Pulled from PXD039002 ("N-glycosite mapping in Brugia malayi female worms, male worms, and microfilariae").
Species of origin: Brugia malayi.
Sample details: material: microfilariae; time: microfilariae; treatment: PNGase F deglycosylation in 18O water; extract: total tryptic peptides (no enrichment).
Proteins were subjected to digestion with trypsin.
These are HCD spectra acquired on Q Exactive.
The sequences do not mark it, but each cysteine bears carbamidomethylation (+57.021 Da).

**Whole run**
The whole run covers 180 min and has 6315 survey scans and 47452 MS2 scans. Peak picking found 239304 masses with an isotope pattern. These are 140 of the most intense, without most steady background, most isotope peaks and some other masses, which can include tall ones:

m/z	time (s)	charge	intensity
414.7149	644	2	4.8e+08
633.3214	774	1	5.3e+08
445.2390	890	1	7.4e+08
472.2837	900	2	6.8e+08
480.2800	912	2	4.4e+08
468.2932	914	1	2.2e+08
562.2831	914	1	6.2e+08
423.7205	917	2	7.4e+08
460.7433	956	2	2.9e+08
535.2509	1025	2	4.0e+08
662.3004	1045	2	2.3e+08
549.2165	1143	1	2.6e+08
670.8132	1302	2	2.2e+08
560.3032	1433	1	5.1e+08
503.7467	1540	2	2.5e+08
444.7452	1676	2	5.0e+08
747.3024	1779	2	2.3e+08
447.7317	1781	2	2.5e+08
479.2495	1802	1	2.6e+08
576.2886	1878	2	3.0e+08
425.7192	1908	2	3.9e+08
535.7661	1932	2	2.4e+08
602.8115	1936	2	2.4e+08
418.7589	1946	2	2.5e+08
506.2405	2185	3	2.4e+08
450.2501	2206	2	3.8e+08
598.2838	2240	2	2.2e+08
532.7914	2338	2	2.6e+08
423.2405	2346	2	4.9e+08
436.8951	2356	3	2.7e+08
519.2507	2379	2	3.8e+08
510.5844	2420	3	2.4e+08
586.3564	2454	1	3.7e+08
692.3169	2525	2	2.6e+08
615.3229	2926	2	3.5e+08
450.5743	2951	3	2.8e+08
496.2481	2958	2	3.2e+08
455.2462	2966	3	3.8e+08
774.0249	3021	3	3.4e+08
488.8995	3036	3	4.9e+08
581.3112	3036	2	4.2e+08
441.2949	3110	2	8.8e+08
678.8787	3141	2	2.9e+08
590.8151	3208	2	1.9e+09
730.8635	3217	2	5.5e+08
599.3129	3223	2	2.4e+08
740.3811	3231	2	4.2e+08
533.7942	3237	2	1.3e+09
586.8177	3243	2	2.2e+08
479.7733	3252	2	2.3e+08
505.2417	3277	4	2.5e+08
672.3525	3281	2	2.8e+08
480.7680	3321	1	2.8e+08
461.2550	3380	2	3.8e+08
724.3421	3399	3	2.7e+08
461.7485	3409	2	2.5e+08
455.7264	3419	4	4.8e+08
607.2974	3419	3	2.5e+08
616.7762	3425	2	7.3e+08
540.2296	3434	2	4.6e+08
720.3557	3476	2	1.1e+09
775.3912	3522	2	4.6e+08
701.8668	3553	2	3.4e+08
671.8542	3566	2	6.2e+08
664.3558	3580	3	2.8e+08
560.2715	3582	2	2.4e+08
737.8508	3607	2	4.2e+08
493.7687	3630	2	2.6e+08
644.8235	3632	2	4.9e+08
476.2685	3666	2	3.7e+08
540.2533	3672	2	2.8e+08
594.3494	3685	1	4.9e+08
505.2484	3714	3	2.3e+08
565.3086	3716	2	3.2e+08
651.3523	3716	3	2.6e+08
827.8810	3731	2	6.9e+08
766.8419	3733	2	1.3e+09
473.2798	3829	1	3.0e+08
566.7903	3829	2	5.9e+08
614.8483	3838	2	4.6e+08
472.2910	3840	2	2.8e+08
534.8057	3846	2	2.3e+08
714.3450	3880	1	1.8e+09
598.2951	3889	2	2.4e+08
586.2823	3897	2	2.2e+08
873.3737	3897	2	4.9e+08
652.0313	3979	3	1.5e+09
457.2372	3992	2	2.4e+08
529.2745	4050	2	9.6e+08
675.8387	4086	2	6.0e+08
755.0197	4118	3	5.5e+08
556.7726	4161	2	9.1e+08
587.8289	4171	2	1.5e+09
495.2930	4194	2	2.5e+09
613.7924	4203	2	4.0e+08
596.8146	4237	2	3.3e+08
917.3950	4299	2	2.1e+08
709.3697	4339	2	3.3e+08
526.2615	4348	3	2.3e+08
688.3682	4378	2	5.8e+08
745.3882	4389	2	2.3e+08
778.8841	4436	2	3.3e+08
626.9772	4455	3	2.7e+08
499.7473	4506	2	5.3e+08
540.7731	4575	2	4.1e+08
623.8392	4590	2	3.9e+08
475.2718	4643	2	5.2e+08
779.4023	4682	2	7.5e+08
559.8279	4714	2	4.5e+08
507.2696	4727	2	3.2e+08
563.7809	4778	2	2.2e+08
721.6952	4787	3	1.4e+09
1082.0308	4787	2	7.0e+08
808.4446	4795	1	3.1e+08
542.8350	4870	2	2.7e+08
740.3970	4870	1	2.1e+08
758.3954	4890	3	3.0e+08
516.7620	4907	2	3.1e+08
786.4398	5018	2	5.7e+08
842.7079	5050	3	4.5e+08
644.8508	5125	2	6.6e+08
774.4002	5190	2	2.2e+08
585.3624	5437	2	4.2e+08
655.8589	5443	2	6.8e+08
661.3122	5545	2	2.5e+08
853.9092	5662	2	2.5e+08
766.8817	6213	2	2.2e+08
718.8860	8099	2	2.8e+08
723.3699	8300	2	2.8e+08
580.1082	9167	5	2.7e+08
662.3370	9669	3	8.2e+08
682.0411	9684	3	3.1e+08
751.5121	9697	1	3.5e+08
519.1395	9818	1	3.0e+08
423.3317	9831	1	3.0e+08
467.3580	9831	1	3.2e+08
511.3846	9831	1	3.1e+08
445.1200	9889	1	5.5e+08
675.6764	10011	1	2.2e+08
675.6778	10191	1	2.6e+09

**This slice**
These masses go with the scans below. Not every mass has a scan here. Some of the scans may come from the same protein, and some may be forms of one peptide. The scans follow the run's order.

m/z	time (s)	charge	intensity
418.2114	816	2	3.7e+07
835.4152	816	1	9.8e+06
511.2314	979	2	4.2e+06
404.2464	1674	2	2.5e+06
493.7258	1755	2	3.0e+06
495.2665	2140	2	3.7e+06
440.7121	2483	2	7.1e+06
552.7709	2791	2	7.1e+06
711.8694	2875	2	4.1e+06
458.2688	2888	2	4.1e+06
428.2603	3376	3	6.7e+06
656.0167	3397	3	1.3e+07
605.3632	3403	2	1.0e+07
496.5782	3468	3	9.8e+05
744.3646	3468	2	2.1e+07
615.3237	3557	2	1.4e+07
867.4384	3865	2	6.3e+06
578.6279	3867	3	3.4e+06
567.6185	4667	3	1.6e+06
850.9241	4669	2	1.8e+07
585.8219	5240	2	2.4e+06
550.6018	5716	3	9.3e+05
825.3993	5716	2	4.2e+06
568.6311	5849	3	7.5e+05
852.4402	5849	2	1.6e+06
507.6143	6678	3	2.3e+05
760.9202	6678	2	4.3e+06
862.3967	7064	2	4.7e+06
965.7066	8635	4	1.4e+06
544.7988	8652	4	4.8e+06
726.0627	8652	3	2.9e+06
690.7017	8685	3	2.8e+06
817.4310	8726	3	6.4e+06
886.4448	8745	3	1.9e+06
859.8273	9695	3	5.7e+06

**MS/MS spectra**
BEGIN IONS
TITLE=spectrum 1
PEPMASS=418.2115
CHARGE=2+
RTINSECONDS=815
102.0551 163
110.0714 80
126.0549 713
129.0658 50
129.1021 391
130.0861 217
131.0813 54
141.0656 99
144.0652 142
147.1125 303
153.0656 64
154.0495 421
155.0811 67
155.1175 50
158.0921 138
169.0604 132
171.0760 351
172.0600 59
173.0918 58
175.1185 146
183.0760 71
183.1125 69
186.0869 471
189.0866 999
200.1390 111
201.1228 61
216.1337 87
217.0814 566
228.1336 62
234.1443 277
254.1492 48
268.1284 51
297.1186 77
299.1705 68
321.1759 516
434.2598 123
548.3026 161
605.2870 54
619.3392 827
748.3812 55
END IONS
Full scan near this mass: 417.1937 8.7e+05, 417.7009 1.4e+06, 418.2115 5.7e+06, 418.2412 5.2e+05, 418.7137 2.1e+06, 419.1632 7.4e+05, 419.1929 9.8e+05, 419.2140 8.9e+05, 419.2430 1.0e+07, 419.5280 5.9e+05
Peak identities:
147.1125  y1 +K
234.1443  y2 +S
321.1759  y3 +S
434.2598  y4 +I
548.3026  y5 +N
619.3392  y6 +A
748.3812  y7 +E
217.0814  b2 +SE
129.1021  y1-H2O
130.0861  y1-NH3
216.1337  y2-H2O
189.0866  a2
158.0921  internal AN-CO
183.1125  internal IS-H2O
186.0869  internal AN
200.1390  internal NI-CO
201.1228  internal IS
228.1336  internal NI
299.1705  internal ANI
102.0551  imm E
Call: SEANISSK (99%)

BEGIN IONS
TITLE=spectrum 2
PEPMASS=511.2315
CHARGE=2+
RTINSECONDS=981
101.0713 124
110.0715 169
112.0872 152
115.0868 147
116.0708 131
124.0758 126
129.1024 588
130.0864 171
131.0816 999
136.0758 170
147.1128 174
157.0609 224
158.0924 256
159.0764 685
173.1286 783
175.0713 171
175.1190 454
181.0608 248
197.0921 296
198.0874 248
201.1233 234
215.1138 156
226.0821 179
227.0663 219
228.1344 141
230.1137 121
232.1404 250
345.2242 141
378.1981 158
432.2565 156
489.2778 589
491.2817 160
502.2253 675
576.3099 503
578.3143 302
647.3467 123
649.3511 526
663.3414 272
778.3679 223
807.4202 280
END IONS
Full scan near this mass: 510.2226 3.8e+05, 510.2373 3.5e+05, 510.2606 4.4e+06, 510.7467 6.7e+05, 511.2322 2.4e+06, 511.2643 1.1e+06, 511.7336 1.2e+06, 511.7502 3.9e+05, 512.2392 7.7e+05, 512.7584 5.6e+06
Peak identities:
175.1190  y1 +R
232.1404  y2 +G
345.2242  y3 +L
432.2565  y4 +S
489.2778  y5 +G
576.3099  y6 +S
663.3414  y7 +S
778.3679  y8 +D
158.0924  y1-NH3
215.1138  y2-NH3
226.0821  b2-H2O
227.0663  b2-NH3
101.0713  a1
502.2253  prec-H2O^2
112.0872  imm R-NH3
Call: QDDSSGSLGR (99%)

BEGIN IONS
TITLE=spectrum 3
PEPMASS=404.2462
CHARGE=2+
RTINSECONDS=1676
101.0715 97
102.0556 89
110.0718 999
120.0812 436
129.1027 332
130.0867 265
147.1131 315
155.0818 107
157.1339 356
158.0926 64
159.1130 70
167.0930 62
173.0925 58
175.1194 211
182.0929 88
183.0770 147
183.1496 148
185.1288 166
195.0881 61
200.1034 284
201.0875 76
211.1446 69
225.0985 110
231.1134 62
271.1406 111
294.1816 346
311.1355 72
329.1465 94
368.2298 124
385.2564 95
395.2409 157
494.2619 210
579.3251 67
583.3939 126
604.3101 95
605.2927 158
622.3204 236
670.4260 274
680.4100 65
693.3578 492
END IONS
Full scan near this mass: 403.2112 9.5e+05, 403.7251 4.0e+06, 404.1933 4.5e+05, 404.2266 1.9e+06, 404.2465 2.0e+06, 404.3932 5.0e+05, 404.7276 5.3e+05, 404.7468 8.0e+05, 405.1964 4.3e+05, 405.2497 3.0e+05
Peak identities:
175.1194  y1 +R
385.2564  y3 +PI
583.3939  y5 +VV
670.4260  y6 +S
225.0985  b2 +HS
158.0926  y1-NH3
368.2298  y3-NH3
395.2409  prec-H2O^2
110.0718  imm H
Call: HSVVPIR (98%)

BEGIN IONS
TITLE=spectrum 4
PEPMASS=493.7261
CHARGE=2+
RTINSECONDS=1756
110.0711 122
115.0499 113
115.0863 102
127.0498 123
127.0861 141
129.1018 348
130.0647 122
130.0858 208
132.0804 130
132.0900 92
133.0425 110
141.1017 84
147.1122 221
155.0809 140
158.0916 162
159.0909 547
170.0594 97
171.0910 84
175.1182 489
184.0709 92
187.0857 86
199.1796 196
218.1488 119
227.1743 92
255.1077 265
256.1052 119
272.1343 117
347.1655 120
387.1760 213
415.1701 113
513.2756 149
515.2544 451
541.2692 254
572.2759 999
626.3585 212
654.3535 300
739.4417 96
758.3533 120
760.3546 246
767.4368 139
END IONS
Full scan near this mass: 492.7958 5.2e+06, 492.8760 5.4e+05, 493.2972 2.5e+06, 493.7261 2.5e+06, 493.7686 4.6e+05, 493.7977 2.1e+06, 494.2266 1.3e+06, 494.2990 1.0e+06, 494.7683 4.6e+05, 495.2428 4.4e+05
Peak identities:
175.1182  y1 +R
347.1655  y3 +GD
515.2544  y5 +PA
572.2759  y6 +G
758.3533  y7 +W
115.0499  b2 +GG
415.1701  b5 +GGW
158.0916  y1-NH3
272.1343  y2-H2O
387.1760  a5
127.0861  internal GP-CO
155.0809  internal GP
159.0909  imm W
Call: GGGGWGPAGDR (99%)

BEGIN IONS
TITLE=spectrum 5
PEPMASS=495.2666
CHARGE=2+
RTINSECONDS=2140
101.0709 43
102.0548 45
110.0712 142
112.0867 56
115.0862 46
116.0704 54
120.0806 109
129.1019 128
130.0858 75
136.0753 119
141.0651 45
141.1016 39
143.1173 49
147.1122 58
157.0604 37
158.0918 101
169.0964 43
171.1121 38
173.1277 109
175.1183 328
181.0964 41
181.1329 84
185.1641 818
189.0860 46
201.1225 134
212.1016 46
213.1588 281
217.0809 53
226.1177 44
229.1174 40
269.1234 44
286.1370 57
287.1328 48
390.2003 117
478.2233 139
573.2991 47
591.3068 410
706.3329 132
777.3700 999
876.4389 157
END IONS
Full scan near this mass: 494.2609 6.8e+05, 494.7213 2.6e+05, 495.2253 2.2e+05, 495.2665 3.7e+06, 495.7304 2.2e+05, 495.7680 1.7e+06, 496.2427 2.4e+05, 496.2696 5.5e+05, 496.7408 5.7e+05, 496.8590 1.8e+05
Peak identities:
175.1183  y1 +R
478.2233  y4 +SSE
591.3068  y5 +L
706.3329  y6 +D
777.3700  y7 +A
876.4389  y8 +V
213.1588  b2 +IV
158.0918  y1-NH3
287.1328  y2-NH3
573.2991  y5-H2O
185.1641  a2
143.1173  internal VA-CO
171.1121  internal VA
173.1277  internal LS-CO
189.0860  internal SE-CO
201.1225  internal LS
217.0809  internal SE
229.1174  internal DL
286.1370  internal VAD
102.0548  imm E
112.0867  imm R-NH3
Call: IVADLSSER (99%)

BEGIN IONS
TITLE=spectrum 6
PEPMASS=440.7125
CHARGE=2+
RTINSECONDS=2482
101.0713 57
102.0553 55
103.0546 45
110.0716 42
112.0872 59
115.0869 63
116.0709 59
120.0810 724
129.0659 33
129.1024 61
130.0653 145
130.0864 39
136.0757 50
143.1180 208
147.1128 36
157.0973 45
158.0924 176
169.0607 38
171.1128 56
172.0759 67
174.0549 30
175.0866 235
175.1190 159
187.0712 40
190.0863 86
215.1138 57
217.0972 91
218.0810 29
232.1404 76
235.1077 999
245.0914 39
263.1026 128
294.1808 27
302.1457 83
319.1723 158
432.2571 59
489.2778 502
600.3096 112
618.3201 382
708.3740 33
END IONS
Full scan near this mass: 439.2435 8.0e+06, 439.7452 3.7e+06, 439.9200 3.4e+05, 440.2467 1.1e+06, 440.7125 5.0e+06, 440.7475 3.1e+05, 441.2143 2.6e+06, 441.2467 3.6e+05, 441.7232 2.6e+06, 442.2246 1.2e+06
Peak identities:
175.1190  y1 +R
232.1404  y2 +G
319.1723  y3 +S
432.2571  y4 +L
489.2778  y5 +G
618.3201  y6 +E
263.1026  b2 +DF
158.0924  y1-NH3
215.1138  y2-NH3
302.1457  y3-NH3
600.3096  y6-H2O
245.0914  b2-H2O
235.1077  a2
143.1180  internal GL-CO
169.0607  internal EG-H2O
171.1128  internal GL
187.0712  internal EG
102.0553  imm E
112.0872  imm R-NH3
120.0810  imm F
Call: DFEGLSGR (99%)

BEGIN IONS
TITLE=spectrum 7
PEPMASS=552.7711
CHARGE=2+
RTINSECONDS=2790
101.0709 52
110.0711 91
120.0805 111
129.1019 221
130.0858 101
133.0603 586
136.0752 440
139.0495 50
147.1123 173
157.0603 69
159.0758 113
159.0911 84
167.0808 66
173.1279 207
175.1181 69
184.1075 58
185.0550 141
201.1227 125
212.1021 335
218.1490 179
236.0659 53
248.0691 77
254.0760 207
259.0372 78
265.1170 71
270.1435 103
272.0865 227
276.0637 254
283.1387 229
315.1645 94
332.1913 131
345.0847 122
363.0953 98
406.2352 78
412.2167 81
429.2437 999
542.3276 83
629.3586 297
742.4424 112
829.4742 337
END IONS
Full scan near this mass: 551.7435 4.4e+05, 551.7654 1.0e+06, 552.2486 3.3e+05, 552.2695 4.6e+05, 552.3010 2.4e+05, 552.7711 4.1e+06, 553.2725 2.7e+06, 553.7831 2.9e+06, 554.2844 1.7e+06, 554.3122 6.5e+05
Peak identities:
147.1123  y1 +K
218.1490  y2 +A
332.1913  y3 +N
429.2437  y4 +P
542.3276  y5 +I
629.3586  y6 +S
742.4424  y7 +L
829.4742  y8 +S
276.0637  b2 +DC
363.0953  b3 +S
129.1019  y1-H2O
130.0858  y1-NH3
201.1227  y2-NH3
315.1645  y3-NH3
412.2167  y4-NH3
406.2352  y8-H2O^2
345.0847  b3-H2O
248.0691  a2
184.1075  internal PN-CO
212.1021  internal PN
283.1387  internal PNA
Call: DCSLSIPNAK (99%)

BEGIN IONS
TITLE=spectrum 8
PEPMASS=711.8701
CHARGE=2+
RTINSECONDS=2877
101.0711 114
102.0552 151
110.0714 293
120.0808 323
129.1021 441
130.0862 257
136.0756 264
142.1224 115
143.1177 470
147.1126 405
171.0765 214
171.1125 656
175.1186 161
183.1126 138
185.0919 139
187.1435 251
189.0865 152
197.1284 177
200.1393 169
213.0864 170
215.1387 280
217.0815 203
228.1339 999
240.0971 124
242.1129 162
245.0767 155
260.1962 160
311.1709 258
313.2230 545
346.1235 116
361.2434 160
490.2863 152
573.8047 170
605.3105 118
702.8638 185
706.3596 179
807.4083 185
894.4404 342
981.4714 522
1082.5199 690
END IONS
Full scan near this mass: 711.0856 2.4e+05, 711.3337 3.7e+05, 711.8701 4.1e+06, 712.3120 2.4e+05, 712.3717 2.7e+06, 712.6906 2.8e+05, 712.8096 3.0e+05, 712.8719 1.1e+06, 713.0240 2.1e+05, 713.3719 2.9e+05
Peak identities:
147.1126  y1 +K
260.1962  y2 +L
361.2434  y3 +T
490.2863  y4 +E
605.3105  y5 +D
706.3596  y6 +T
807.4083  y7 +T
894.4404  y8 +S
981.4714  y9 +S
1082.5199  y10 +T
171.1125  b2 +IG
228.1339  b3 +G
129.1021  y1-H2O
130.0862  y1-NH3
143.1177  a2
200.1393  a3
702.8638  prec-H2O^2
171.0765  internal TS-H2O
187.1435  internal LT-CO
189.0865  internal TS
197.1284  internal LT-H2O
215.1387  internal LT
217.0815  internal TD
245.0767  internal DE
346.1235  internal TDE
102.0552  imm E
Call: IGGLTSSTTDETLK (99%)

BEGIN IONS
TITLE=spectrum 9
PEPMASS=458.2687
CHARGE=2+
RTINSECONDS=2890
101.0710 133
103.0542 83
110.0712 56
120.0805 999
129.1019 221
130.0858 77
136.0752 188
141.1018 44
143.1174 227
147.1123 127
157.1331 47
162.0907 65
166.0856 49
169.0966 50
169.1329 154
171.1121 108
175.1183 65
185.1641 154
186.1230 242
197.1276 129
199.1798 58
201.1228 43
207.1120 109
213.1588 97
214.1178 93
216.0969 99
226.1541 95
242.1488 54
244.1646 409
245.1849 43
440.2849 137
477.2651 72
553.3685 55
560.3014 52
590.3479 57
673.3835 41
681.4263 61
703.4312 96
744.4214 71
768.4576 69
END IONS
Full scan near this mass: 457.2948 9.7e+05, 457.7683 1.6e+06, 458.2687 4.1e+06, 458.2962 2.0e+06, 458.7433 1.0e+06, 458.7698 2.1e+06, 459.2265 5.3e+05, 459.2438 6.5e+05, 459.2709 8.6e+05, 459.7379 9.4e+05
Peak identities:
147.1123  y1 +K
244.1646  y2 +P
440.2849  y4 +PV
553.3685  y5 +I
681.4263  y6 +Q
768.4576  y7 +S
129.1019  y1-H2O
130.0858  y1-NH3
226.1541  y2-H2O
207.1120  a2
169.1329  internal PV-CO
197.1276  internal PV
216.0969  internal SQ
242.1488  internal QI
101.0710  imm Q
120.0805  imm F
Call: FSQIPVPK (99%)

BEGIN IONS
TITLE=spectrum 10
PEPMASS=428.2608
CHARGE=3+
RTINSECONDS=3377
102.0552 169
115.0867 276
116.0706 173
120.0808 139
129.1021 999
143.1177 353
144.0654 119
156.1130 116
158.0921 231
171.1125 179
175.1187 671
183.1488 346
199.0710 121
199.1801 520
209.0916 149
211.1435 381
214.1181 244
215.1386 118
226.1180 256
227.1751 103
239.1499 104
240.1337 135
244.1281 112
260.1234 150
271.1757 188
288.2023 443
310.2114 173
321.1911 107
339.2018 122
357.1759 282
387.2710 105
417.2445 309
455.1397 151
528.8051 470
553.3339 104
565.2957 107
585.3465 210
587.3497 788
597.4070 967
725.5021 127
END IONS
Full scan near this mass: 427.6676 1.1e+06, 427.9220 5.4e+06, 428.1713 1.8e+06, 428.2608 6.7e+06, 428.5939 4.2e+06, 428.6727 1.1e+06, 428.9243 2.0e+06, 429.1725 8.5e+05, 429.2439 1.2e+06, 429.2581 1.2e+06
Peak identities:
175.1187  y1 +R
288.2023  y2 +I
387.2710  y3 +V
597.4070  y5 +PL
725.5021  y6 +K
528.8051  y9^2 +DTD
585.3465  y10^2 +L
227.1751  b2 +LL
158.0921  y1-NH3
271.1757  y2-NH3
199.1801  a2
310.2114  internal PLV
Call: LLDTDKPLVIR (99%)

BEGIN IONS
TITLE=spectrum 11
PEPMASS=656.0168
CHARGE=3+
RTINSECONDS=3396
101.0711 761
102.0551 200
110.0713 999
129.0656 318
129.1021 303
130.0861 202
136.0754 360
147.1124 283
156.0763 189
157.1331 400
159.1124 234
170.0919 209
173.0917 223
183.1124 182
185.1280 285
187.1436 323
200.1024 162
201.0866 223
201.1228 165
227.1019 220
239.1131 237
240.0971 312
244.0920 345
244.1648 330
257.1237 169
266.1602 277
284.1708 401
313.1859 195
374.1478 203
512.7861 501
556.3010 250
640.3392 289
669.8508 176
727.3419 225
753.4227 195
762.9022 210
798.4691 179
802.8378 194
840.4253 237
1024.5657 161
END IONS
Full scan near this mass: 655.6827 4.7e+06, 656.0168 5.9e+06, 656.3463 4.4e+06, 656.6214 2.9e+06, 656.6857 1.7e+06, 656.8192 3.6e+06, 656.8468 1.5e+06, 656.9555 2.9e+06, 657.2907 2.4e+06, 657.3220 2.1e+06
Peak identities:
147.1124  y1 +K
284.1708  y2 +H
640.3392  y5 +NEI
753.4227  y6 +I
669.8508  y11^2
762.9022  y13^2 +SV
185.1280  b2 +LA
313.1859  b3 +Q
129.1021  y1-H2O
130.0861  y1-NH3
266.1602  y2-H2O
157.1331  a2
101.0711  imm Q
102.0551  imm E
110.0713  imm H
Call: LAQQSVTLDQQINEIHK at M+1 (98%)

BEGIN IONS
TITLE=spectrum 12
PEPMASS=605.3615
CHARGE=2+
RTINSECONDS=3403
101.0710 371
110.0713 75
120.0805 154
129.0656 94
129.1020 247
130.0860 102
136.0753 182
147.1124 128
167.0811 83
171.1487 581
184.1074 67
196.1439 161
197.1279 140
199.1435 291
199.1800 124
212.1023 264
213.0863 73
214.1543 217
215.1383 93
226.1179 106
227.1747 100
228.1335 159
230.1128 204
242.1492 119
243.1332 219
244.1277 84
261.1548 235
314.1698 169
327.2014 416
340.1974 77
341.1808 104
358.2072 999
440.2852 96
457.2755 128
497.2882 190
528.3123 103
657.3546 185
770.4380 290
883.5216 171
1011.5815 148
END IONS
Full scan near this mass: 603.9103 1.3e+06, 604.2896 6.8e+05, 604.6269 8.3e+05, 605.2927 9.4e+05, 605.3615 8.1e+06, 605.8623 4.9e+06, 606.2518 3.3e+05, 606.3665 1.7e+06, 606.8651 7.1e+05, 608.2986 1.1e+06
Peak identities:
147.1124  y1 +K
261.1548  y2 +N
358.2072  y3 +P
457.2755  y4 +V
528.3123  y5 +A
657.3546  y6 +E
770.4380  y7 +I
883.5216  y8 +I
1011.5815  y9 +Q
199.1435  b2 +VV
327.2014  b3 +Q
440.2852  b4 +I
129.1020  y1-H2O
130.0860  y1-NH3
244.1277  y2-NH3
340.1974  y3-H2O
341.1808  y3-NH3
497.2882  y9-H2O^2
171.1487  a2
184.1074  internal PN-CO
197.1279  internal VP
199.1800  internal II-CO
212.1023  internal PN
214.1543  internal QI-CO
215.1383  internal IE-CO
227.1747  internal II
228.1335  internal VQ
242.1492  internal QI
243.1332  internal IE
314.1698  internal IEA
101.0710  imm Q
Call: VVQIIEAVPNK (99%)

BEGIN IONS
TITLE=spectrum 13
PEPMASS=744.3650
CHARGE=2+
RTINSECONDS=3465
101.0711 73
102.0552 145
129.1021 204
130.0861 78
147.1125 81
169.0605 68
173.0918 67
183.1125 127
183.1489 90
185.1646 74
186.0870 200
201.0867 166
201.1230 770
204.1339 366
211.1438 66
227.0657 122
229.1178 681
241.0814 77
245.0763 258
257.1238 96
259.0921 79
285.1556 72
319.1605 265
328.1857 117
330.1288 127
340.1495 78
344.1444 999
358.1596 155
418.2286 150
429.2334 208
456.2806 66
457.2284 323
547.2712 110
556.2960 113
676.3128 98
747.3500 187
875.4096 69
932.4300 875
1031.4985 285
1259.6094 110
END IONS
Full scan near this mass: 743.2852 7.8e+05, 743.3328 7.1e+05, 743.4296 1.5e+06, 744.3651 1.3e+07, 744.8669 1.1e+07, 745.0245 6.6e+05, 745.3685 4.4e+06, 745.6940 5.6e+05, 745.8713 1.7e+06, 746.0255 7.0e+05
Peak identities:
147.1125  y1 +K
204.1339  y2 +G
319.1605  y3 +D
418.2286  y4 +V
547.2712  y5 +E
676.3128  y6 +E
747.3500  y7 +A
875.4096  y8 +Q
932.4300  y9 +G
1031.4985  y10 +V
1259.6094  y12 +DL
229.1178  b2 +VE
344.1444  b3 +D
457.2284  b4 +L
556.2960  b5 +V
129.1021  y1-H2O
130.0861  y1-NH3
201.1230  a2
429.2334  a4
173.0918  internal AE-CO
186.0870  internal GQ
201.0867  internal AE
227.0657  internal ED-H2O
241.0814  internal EE-H2O
245.0763  internal ED
257.1238  internal GQA
259.0921  internal EE
285.1556  internal VGQ
328.1857  internal DLV
330.1288  internal AEE
340.1495  internal EDL-H2O
358.1596  internal EDL
101.0711  imm Q
102.0552  imm E
Call: VEDLVGQAEEVDGK (99%)

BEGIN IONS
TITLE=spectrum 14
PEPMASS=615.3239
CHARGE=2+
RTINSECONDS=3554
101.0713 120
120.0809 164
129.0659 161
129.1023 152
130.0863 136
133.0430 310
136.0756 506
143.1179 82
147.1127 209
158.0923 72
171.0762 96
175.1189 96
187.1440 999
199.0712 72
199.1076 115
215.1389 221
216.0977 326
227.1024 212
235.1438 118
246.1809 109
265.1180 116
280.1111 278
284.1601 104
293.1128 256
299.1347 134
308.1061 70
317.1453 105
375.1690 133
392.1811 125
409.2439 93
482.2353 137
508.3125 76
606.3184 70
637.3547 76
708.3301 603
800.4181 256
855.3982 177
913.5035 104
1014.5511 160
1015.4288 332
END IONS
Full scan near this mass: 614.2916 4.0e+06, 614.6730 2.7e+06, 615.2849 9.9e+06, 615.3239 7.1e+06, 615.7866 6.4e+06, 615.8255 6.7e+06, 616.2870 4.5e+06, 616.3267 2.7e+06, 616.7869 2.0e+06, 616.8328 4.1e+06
Peak identities:
147.1127  y1 +K
246.1809  y2 +V
409.2439  y3 +Y
508.3125  y4 +V
637.3547  y5 +E
800.4181  y6 +Y
913.5035  y7 +L
1014.5511  y8 +T
216.0977  b2 +TN
317.1453  b3 +T
129.1023  y1-H2O
130.0863  y1-NH3
199.0712  b2-NH3
299.1347  b3-H2O
606.3184  prec-H2O^2
392.1811  internal YEV
136.0756  imm Y
Call: TNTLYEVYVK (99%)

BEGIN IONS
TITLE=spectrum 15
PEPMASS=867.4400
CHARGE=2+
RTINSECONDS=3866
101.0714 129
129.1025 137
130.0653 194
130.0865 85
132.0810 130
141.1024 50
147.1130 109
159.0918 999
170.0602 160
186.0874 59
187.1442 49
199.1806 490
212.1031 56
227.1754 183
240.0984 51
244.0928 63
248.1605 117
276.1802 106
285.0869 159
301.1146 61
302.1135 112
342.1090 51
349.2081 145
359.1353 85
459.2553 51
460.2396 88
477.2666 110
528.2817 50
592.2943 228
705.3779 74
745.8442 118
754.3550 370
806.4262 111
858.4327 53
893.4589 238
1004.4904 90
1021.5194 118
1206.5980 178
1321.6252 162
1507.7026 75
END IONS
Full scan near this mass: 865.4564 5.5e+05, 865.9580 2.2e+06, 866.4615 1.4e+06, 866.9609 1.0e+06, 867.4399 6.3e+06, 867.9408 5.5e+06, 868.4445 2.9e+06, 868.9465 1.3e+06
Peak identities:
147.1130  y1 +K
248.1605  y2 +T
349.2081  y3 +T
477.2666  y4 +Q
592.2943  y5 +D
705.3779  y6 +I
806.4262  y7 +T
893.4589  y8 +S
1021.5194  y9 +Q
1206.5980  y11 +GQ
1321.6252  y12 +D
1507.7026  y13 +W
754.3550  y13^2
227.1754  b2 +LI
528.2817  b4 +WD
129.1025  y1-H2O
130.0865  y1-NH3
459.2553  y4-H2O
460.2396  y4-NH3
1004.4904  y9-NH3
745.8442  y13-NH3^2
199.1806  a2
858.4327  prec-H2O^2
186.0874  internal GQ
244.0928  internal DQ
301.1146  internal DGQ
302.1135  internal WD
359.1353  internal WDG
101.0714  imm Q
159.0918  imm W
Call: LIWDGQQSTIDQTTK (99%)

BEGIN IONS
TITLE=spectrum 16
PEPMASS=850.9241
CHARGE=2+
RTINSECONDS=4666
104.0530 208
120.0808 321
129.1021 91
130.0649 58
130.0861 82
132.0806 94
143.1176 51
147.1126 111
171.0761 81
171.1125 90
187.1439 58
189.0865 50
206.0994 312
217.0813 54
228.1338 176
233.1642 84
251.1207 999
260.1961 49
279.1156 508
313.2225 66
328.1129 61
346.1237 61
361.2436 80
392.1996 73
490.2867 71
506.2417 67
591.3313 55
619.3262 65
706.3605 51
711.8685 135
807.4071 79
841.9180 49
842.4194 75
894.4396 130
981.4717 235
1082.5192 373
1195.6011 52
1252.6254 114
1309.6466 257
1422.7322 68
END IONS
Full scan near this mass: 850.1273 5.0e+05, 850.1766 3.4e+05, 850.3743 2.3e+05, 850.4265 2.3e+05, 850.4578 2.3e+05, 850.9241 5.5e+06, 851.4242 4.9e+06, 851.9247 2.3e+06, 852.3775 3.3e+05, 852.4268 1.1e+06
Against scan 8, the neutral mass is about 278.11 Da heavier. Recurring here: that scan's y1, y2, y3, y4, y6, y9 and y10. Shifted by that mass: scan 8's b3 to 506.2417 (b5 here).
Peak identities:
147.1126  y1 +K
260.1961  y2 +L
361.2436  y3 +T
490.2867  y4 +E
706.3605  y6 +TD
981.4717  y9 +SST
1082.5192  y10 +T
1195.6011  y11 +L
1252.6254  y12 +G
1309.6466  y13 +G
1422.7322  y14 +I
711.8685  y14^2
279.1156  b2 +MF
392.1996  b3 +I
506.2417  b5 +GG
619.3262  b6 +L
807.4071  b8 +TS
894.4396  b9 +S
129.1021  y1-H2O
130.0861  y1-NH3
251.1207  a2
591.3313  a6
841.9180  prec-H2O^2
143.1176  internal IG-CO
171.0761  internal TS-H2O
171.1125  internal IG
189.0865  internal TS
217.0813  internal TD
228.1338  internal IGG
328.1129  internal TDE-H2O
346.1237  internal TDE
104.0530  imm M
120.0808  imm F
842.4194  prec-H2O^2 13C
Call: MFIGGLTSSTTDETLK (99%)

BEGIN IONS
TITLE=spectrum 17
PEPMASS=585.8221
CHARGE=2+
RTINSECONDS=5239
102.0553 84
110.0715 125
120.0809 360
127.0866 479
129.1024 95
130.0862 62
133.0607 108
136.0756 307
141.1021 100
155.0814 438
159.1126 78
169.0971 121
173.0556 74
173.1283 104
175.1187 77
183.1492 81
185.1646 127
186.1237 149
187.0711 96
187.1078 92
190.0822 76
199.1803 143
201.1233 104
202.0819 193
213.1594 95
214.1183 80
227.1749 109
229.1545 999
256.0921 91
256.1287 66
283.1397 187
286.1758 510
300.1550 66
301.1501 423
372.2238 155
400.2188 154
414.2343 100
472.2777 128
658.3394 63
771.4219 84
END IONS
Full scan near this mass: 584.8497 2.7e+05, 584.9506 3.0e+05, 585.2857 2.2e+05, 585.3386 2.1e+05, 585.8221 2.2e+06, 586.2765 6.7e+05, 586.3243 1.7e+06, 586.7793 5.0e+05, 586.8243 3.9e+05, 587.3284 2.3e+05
Peak identities:
229.1545  y2 +PL
286.1758  y3 +G
472.2777  y5 +SV
658.3394  y7 +GE
771.4219  y8 +L
187.1078  b2 +VS
301.1501  b3 +N
400.2188  b4 +V
169.0971  b2-H2O
283.1397  b3-H2O
159.1126  a2
372.2238  a4
127.0866  internal GP-CO
155.0814  internal GP
185.1646  internal VL-CO
186.1237  internal NV-CO
187.0711  internal GE
202.0819  internal SN
213.1594  internal VL
214.1183  internal NV
300.1550  internal LGE
414.2343  internal SNVL
102.0553  imm E
Call: VSNVLGESVGPL (99%)

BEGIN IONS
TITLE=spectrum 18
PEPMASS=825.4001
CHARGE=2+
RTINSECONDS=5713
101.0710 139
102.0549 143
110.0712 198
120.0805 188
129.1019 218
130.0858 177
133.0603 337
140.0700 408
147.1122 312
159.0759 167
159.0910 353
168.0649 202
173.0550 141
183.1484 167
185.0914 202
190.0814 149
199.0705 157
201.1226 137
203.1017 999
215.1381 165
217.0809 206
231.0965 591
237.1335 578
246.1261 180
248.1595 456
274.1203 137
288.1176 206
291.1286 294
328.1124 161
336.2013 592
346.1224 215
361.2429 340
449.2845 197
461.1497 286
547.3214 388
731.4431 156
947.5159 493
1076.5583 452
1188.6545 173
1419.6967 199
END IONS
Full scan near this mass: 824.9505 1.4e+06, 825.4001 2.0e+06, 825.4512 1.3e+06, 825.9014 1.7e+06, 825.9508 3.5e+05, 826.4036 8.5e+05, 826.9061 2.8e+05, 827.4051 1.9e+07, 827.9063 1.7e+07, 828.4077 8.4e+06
Peak identities:
147.1122  y1 +K
248.1595  y2 +T
361.2429  y3 +L
547.3214  y4 +W
731.4431  y6 +AL
947.5159  y8 +SE
1076.5583  y9 +E
1419.6967  y12 +DDL
231.0965  b2 +TE
346.1224  b3 +D
461.1497  b4 +D
129.1019  y1-H2O
130.0858  y1-NH3
328.1124  b3-H2O
203.1017  a2
199.0705  internal ES-H2O
215.1381  internal LT
217.0809  internal ES
288.1176  internal SEA
102.0549  imm E
159.0910  imm W
Call: TEDDLESEALWLTK (99%)

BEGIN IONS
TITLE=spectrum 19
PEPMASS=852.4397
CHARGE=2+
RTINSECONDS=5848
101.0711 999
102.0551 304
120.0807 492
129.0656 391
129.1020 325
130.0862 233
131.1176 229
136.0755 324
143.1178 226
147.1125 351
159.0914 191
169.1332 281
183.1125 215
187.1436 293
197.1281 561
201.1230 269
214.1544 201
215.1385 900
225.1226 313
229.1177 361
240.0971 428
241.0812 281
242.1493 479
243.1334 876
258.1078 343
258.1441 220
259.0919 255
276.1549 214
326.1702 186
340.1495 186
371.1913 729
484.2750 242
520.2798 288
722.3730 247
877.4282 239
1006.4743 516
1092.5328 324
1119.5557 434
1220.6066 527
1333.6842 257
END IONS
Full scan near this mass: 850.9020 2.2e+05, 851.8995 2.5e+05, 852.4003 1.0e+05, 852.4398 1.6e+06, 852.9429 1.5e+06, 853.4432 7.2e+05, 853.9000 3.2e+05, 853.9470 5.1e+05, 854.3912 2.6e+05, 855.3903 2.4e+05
Peak identities:
147.1125  y1 +K
276.1549  y2 +E
520.2798  y4 +ML
877.4282  y7 +EVE
1006.4743  y8 +E
1119.5557  y9 +L
1220.6066  y10 +T
1333.6842  y11 +L
243.1334  b2 +LE
371.1913  b3 +Q
484.2750  b4 +L
129.1020  y1-H2O
130.0862  y1-NH3
258.1441  y2-H2O
722.3730  y12-H2O^2
225.1226  b2-H2O
215.1385  a2
201.1230  internal EV-CO
214.1544  internal QL-CO
229.1177  internal EV
240.0971  internal EQ-H2O
241.0812  internal EE-H2O
242.1493  internal QL
258.1078  internal EQ
259.0919  internal EE
101.0711  imm Q
102.0551  imm E
Call: LEQLTLEEVEMLEK (99%)

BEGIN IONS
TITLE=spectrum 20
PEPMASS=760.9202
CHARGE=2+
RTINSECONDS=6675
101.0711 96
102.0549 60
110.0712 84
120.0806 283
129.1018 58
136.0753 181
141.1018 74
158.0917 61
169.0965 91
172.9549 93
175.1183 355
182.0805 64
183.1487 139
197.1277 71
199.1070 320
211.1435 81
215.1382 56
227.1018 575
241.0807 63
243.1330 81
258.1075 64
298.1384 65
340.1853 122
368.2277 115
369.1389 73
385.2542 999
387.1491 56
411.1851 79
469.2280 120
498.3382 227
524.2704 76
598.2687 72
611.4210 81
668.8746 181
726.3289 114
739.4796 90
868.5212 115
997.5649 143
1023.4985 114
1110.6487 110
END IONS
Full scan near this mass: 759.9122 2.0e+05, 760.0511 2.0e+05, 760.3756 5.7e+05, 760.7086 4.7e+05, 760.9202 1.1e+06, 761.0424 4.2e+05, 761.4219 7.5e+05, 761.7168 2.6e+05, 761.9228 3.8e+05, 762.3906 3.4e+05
Peak identities:
175.1183  y1 +R
385.2542  y3 +PL
498.3382  y4 +I
611.4210  y5 +L
739.4796  y6 +Q
868.5212  y7 +E
997.5649  y8 +E
1110.6487  y9 +I
668.8746  y11^2 +PE
411.1851  b4
524.2704  b5 +I
1023.4985  b9
158.0917  y1-NH3
368.2277  y3-NH3
141.1018  internal AP-CO
169.0965  internal AP
183.1487  internal IP-CO
199.1070  internal PE-CO
211.1435  internal IP
215.1382  internal EI-CO
227.1018  internal PE
243.1330  internal EI
258.1075  internal EQ
298.1384  internal APE
340.1853  internal PEI
369.1389  internal EEQ-H2O
387.1491  internal EEQ
469.2280  internal PEIE
598.2687  internal PEIEE
726.3289  internal PEIEEQ
101.0711  imm Q
102.0549  imm E
Call: (ac)-AAPEIEEQLIPLR (99%)

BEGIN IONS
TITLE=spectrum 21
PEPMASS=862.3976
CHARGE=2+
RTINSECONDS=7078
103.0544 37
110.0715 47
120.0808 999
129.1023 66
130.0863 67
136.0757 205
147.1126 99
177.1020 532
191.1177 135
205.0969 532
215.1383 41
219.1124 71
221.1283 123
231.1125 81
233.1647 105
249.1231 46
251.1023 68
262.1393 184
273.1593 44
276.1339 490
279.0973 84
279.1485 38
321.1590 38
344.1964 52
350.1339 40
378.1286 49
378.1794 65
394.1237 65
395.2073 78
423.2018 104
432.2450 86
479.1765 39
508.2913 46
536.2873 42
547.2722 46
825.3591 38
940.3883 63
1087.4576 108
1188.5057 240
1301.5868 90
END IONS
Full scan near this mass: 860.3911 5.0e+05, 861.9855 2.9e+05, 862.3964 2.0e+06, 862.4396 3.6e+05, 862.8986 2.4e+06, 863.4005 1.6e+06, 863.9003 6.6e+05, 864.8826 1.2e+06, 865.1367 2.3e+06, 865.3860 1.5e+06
Peak identities:
147.1126  y1 +K
262.1393  y2 +D
432.2450  y4 +AV
547.2722  y5 +D
825.3591  y7 +DY
940.3883  y8 +D
1087.4576  y9 +F
1188.5057  y10 +T
1301.5868  y11 +I
205.0969  b2 +GF
276.1339  b3 +A
423.2018  b4 +F
536.2873  b5 +I
129.1023  y1-H2O
130.0863  y1-NH3
177.1020  a2
395.2073  a4
508.2913  a5
191.1177  internal FA-CO
215.1383  internal IT
219.1124  internal FA
221.1283  internal TF-CO
231.1125  internal TF-H2O
249.1231  internal TF
251.1023  internal DY-CO
279.0973  internal DY
350.1339  internal YDA
378.1286  internal FDD
394.1237  internal DDY
479.1765  internal TFDD
120.0808  imm F
136.0757  imm Y
Call: GFAFITFDDYDAVDK (99%)

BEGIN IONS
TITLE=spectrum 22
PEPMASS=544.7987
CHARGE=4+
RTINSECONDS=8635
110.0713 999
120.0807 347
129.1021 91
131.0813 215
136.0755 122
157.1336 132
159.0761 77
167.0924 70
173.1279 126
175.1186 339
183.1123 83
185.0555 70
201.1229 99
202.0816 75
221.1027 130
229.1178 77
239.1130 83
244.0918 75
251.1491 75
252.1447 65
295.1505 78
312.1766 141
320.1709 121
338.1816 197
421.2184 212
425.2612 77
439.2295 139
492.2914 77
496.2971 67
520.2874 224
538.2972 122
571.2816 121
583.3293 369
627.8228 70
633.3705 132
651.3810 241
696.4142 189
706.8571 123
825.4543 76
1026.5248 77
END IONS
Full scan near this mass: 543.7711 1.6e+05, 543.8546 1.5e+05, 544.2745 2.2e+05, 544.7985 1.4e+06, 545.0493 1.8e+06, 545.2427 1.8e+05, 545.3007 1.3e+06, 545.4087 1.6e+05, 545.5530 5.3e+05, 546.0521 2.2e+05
Peak identities:
175.1186  y1 +R
312.1766  y2 +H
425.2612  y3 +I
496.2971  y4 +A
583.3293  y5 +S
696.4142  y6 +L
825.4543  y7 +E
1026.5248  y9 +SN
571.2816  y10^2 +D
627.8228  y11^2 +L
706.8571  y13^2 +SA
201.1229  b2 +SL
338.1816  b3 +H
439.2295  b4 +T
538.2972  b5 +V
651.3810  b6 +L
295.1505  y2-NH3
183.1123  b2-H2O
320.1709  b3-H2O
421.2184  b4-H2O
520.2874  b5-H2O
633.3705  b6-H2O
173.1279  a2
131.0813  internal SA-CO
159.0761  internal SA
202.0816  internal SN
221.1027  internal HT-H2O
229.1178  internal LD
239.1130  internal HT
244.0918  internal NE
251.1491  internal LH
110.0713  imm H
Call: SLHTVLISALDSNELSAIHR (99%)

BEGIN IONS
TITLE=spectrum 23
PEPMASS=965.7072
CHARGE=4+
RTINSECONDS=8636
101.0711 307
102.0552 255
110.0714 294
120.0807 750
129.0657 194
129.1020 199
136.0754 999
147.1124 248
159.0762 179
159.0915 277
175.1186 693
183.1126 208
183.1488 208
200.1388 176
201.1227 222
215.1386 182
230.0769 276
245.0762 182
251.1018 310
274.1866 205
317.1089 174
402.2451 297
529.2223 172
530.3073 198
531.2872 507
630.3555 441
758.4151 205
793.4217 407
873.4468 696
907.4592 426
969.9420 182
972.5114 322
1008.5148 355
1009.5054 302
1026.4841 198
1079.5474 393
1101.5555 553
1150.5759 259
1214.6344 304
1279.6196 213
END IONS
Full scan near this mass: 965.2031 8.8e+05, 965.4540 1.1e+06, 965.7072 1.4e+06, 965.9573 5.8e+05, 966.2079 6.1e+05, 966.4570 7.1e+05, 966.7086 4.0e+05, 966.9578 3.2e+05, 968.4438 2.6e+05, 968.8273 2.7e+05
Peak identities:
175.1186  y1 +R
274.1866  y2 +V
402.2451  y3 +Q
531.2872  y4 +E
630.3555  y5 +V
793.4217  y6 +Y
907.4592  y7 +N
1008.5148  y8 +T
1079.5474  y9 +A
1150.5759  y10 +A
1279.6196  y11 +E
530.3073  b4
758.4151  b6 +ID
873.4468  b7 +D
972.5114  b8 +V
1101.5555  b9 +E
1214.6344  b10 +L
183.1126  internal LS-H2O
201.1227  internal LS
230.0769  internal ND
245.0762  internal DE
317.1089  internal SND
101.0711  imm Q
102.0552  imm E
136.0754  imm Y
Call: RPLYIDDVELSNDYDEIGEDNIEAATNYVEQVR at M+2 (95%)

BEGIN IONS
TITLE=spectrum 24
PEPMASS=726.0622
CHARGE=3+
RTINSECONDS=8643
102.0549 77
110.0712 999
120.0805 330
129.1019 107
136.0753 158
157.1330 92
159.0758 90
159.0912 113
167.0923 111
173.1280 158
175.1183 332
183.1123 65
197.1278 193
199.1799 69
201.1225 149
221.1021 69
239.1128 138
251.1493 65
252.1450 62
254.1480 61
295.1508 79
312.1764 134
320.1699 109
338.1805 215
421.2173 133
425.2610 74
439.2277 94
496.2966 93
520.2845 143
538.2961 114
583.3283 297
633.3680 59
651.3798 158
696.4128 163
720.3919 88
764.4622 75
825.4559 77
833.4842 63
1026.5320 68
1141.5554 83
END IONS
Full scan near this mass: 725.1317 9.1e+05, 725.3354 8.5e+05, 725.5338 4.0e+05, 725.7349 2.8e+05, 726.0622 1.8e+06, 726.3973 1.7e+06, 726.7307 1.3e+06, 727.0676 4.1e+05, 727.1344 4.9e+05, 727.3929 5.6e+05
Same neutral mass as scan 22, in a different charge state and at about the same time. Recurring here: that scan's y1, y2, y3, y4, y5, y6, y7 and y9.
Peak identities:
175.1183  y1 +R
312.1764  y2 +H
425.2610  y3 +I
496.2966  y4 +A
583.3283  y5 +S
696.4128  y6 +L
825.4559  y7 +E
1026.5320  y9 +SN
1141.5554  y10 +D
201.1225  b2 +SL
338.1805  b3 +H
439.2277  b4 +T
538.2961  b5 +V
651.3798  b6 +L
764.4622  b7 +I
295.1508  y2-NH3
183.1123  b2-H2O
320.1699  b3-H2O
421.2173  b4-H2O
520.2845  b5-H2O
633.3680  b6-H2O
833.4842  b8-H2O
173.1280  a2
159.0758  internal SA
221.1021  internal HT-H2O
239.1128  internal HT
251.1493  internal LH
102.0549  imm E
110.0712  imm H
Call: SLHTVLISALDSNELSAIHR (99%)

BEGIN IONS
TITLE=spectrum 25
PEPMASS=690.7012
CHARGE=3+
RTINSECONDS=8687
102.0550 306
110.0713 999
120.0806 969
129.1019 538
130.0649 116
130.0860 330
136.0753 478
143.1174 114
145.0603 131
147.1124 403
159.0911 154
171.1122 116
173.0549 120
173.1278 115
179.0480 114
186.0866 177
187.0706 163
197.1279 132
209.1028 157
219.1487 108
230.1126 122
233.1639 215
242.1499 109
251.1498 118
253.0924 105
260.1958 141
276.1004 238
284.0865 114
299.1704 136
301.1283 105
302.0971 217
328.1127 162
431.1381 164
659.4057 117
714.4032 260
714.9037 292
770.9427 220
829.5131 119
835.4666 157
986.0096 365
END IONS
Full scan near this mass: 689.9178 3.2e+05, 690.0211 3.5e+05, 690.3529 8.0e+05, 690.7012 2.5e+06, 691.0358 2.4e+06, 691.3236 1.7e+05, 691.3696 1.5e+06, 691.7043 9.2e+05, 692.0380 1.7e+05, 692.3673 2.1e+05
Peak identities:
147.1124  y1 +K
260.1958  y2 +L
659.4057  y7
829.5131  y9 +AV
714.4032  y14^2
770.9427  y15^2 +L
835.4666  y16^2 +E
986.0096  y19^2 +N(deam)GE
129.1019  y1-H2O
130.0860  y1-NH3
230.1126  internal SAA
242.1499  internal AAV
284.0865  internal N(deam)GE-H2O
299.1704  internal LGQ
302.0971  internal N(deam)GE
431.1381  internal N(deam)GEE
102.0550  imm E
110.0713  imm H
136.0753  imm Y
714.9037  y14^2 13C
Call: VN(deam)GEELGQLYHAVSAAVALK (90%)

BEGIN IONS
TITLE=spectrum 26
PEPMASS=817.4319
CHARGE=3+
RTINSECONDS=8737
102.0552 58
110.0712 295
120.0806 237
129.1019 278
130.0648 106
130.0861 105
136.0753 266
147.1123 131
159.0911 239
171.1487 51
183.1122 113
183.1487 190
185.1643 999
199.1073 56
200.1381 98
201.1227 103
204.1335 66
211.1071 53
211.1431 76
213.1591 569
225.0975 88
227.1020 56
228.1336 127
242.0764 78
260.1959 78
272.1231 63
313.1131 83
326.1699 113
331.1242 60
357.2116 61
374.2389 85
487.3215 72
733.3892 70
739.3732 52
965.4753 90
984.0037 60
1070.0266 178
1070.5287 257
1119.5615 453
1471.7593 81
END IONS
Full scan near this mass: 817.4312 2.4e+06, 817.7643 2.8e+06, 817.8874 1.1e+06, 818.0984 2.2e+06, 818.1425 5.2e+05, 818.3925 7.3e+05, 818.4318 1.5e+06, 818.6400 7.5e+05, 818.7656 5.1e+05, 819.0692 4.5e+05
Peak identities:
147.1123  y1 +K
260.1959  y2 +L
374.2389  y3 +N
487.3215  y4 +I
733.3892  y6 +MD
1471.7593  y12
984.0037  y17^2
1070.0266  y19^2 +GD
1119.5615  y20^2 +V
213.1591  b2 +LV
129.1019  y1-H2O
130.0861  y1-NH3
357.2116  y3-NH3
185.1643  a2
183.1122  internal IS-H2O
183.1487  internal PL-CO
200.1381  internal NL-CO
201.1227  internal IS
211.1431  internal PL
225.0975  internal SH
228.1336  internal NL
272.1231  internal VGD
326.1699  internal PLD
331.1242  internal GDSA
739.3732  internal PLDWNL
110.0712  imm H
159.0911  imm W
1070.5287  y19^2 13C
Call: LVVGDSAISHPLDWNLMDINLK (90%)

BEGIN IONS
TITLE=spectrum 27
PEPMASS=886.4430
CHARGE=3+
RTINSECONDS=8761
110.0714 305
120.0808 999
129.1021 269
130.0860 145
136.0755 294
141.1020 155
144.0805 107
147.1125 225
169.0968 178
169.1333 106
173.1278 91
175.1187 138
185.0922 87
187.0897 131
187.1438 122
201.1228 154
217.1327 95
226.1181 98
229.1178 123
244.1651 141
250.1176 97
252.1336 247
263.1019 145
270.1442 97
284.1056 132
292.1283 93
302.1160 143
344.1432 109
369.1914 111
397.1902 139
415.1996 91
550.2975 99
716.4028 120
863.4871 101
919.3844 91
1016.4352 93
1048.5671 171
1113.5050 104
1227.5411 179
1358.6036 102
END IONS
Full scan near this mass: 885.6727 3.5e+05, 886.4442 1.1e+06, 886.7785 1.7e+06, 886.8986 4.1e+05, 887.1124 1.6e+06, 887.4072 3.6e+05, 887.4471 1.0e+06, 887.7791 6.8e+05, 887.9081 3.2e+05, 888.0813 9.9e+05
Peak identities:
147.1125  y1 +K
187.1438  y3^2 +LI
863.4871  y7
1048.5671  y9 +NA
1227.5411  b11
129.1021  y1-H2O
130.0860  y1-NH3
292.1283  b3-NH3
252.1336  internal PAT-H2O
270.1442  internal PAT
344.1432  internal DLD
120.0808  imm F
Call: NPPPPFEFDADPATINAFDLDLIK (60%)

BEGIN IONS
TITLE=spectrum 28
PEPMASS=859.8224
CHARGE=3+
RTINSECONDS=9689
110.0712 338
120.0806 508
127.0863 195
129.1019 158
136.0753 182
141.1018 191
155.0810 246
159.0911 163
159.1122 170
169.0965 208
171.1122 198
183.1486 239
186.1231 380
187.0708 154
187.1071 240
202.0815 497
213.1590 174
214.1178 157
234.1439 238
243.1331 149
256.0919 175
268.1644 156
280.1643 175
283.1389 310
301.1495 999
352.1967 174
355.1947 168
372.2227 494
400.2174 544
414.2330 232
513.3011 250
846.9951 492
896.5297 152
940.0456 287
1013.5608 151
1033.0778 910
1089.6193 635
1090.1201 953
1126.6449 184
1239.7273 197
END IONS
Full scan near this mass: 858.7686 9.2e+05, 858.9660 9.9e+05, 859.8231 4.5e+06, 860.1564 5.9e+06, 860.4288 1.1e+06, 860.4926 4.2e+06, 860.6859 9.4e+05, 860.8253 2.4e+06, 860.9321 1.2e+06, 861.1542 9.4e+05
Relative to scan 17, the neutral mass is about 1406.82 Da heavier. The peaks in common include that scan's b2, b3 and b4.
Peak identities:
234.1439  y2 +SK
1013.5608  y9
1126.6449  y10 +L
1239.7273  y11 +I
846.9951  y16^2
896.5297  y17^2 +V
940.0456  y18^2 +S
1033.0778  y20^2 +GE
1089.6193  y21^2 +L
187.1071  b2 +VS
301.1495  b3 +N
400.2174  b4 +V
513.3011  b5 +L
129.1019  y1-H2O
169.0965  b2-H2O
283.1389  b3-H2O
159.1122  a2
372.2227  a4
127.0863  internal GP-CO
155.0810  internal GP
171.1122  internal LG
186.1231  internal NV-CO
187.0708  internal GE
202.0815  internal SN
213.1590  internal VL
214.1178  internal NV
268.1644  internal GPL
352.1967  internal THL
355.1947  internal GPLS
414.2330  internal SNVL
110.0712  imm H
1090.1201  y21^2 13C
Call: VSNVLGESVGPLSVILDTVTHLISK (90%)

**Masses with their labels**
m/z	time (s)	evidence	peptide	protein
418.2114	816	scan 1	SEANISSK	Bma-hrp-1.2
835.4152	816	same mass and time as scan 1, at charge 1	SEANISSK	Bma-hrp-1.2
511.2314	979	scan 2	QDDSSGSLGR	bma-gars-1
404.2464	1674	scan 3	HSVVPIR	Bm12867 (A0A0I9N7V6)
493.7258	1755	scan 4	GGGGWGPAGDR	Bma-hrp-1.2
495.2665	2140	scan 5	IVADLSSER	bma-gars-1
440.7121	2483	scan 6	DFEGLSGR	bma-ostd-1
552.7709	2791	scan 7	DCSLSIPNAK	bma-ostd-1
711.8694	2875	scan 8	IGGLTSSTTDETLK	Bma-hrp-1.2
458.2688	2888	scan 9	FSQIPVPK	Bm12867 (A0A0I9N7V6)
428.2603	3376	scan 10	LLDTDKPLVIR	bma-ostd-1
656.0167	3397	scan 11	LAQQSVTLDQQINEIHK at M+1	bma-prp-21
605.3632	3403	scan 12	VVQIIEAVPNK	bma-gars-1
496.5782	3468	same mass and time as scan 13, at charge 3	VEDLVGQAEEVDGK	bma-ostd-1
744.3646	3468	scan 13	VEDLVGQAEEVDGK	bma-ostd-1
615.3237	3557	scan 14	TNTLYEVYVK	bma-ostd-1
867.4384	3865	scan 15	LIWDGQQSTIDQTTK	bma-prp-21
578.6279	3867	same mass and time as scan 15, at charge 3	LIWDGQQSTIDQTTK	bma-prp-21
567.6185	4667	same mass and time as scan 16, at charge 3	MFIGGLTSSTTDETLK	Bma-hrp-1.2
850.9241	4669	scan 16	MFIGGLTSSTTDETLK	Bma-hrp-1.2
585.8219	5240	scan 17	VSNVLGESVGPL	bma-ostd-1
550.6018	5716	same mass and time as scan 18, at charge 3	TEDDLESEALWLTK	bma-prp-21
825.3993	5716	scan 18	TEDDLESEALWLTK	bma-prp-21
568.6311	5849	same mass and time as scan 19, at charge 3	LEQLTLEEVEMLEK	bma-gars-1
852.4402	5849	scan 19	LEQLTLEEVEMLEK	bma-gars-1
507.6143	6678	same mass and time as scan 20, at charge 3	(ac)-AAPEIEEQLIPLR	bma-gars-1
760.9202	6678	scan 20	(ac)-AAPEIEEQLIPLR	bma-gars-1
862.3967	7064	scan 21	GFAFITFDDYDAVDK	Bma-hrp-1.2
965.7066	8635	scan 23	RPLYIDDVELSNDYDEIGEDNIEAATNYVEQVR at M+2	Bm12867 (A0A0I9N7V6)
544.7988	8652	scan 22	SLHTVLISALDSNELSAIHR	bma-ostd-1
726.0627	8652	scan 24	SLHTVLISALDSNELSAIHR	bma-ostd-1
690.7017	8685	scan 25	VN(deam)GEELGQLYHAVSAAVALK	bma-ostd-1
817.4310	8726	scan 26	LVVGDSAISHPLDWNLMDINLK	bma-ostd-1
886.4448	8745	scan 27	NPPPPFEFDADPATINAFDLDLIK (uncertain)	bma-prp-21, if the peptide is right
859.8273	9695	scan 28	VSNVLGESVGPLSVILDTVTHLISK	bma-ostd-1

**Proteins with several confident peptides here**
- Scans 1, 4, 8, 16 and 21: 5 peptides of Bm4012, isoform c (Bma-hrp-1.2, A0A0K0JCT4). These scans cover residues 23-38, 105-112, 154-168 and 218-228 of its 344 residues.
- Scans 2, 5, 12, 19 and 20: 5 peptides of Glycine--tRNA ligase (bma-gars-1, A0A0J9Y825). These scans cover residues 82-94, 518-528, 546-559, 674-683 and 731-739 of its 758 residues.
- Scans 3, 9 and 23: 3 peptides of Bm12867 (Bm12867, A0A0I9N7V6). These scans cover residues 24-31, 34-40 and 57-89 of its 224 residues.
- Scans 6, 7, 10, 13, 14, 17, 22, 24, 25, 26 and 28: 10 peptides of Dolichyl-diphosphooligosaccharide--protein glycosyltransferase subunit 2 (bma-ostd-1, A0A0H5SK22). These scans cover residues 36-55, 82-111, 186-199, 283-318, 335-344, 479-486 and 491-512 of its 642 residues.
- Scans 11, 15 and 18: 3 peptides of BMA-PRP-21, isoform a (bma-prp-21, A0A0J9Y816). These scans cover residues 495-526 and 715-728 of its 821 residues. Scan 27 may belong here too.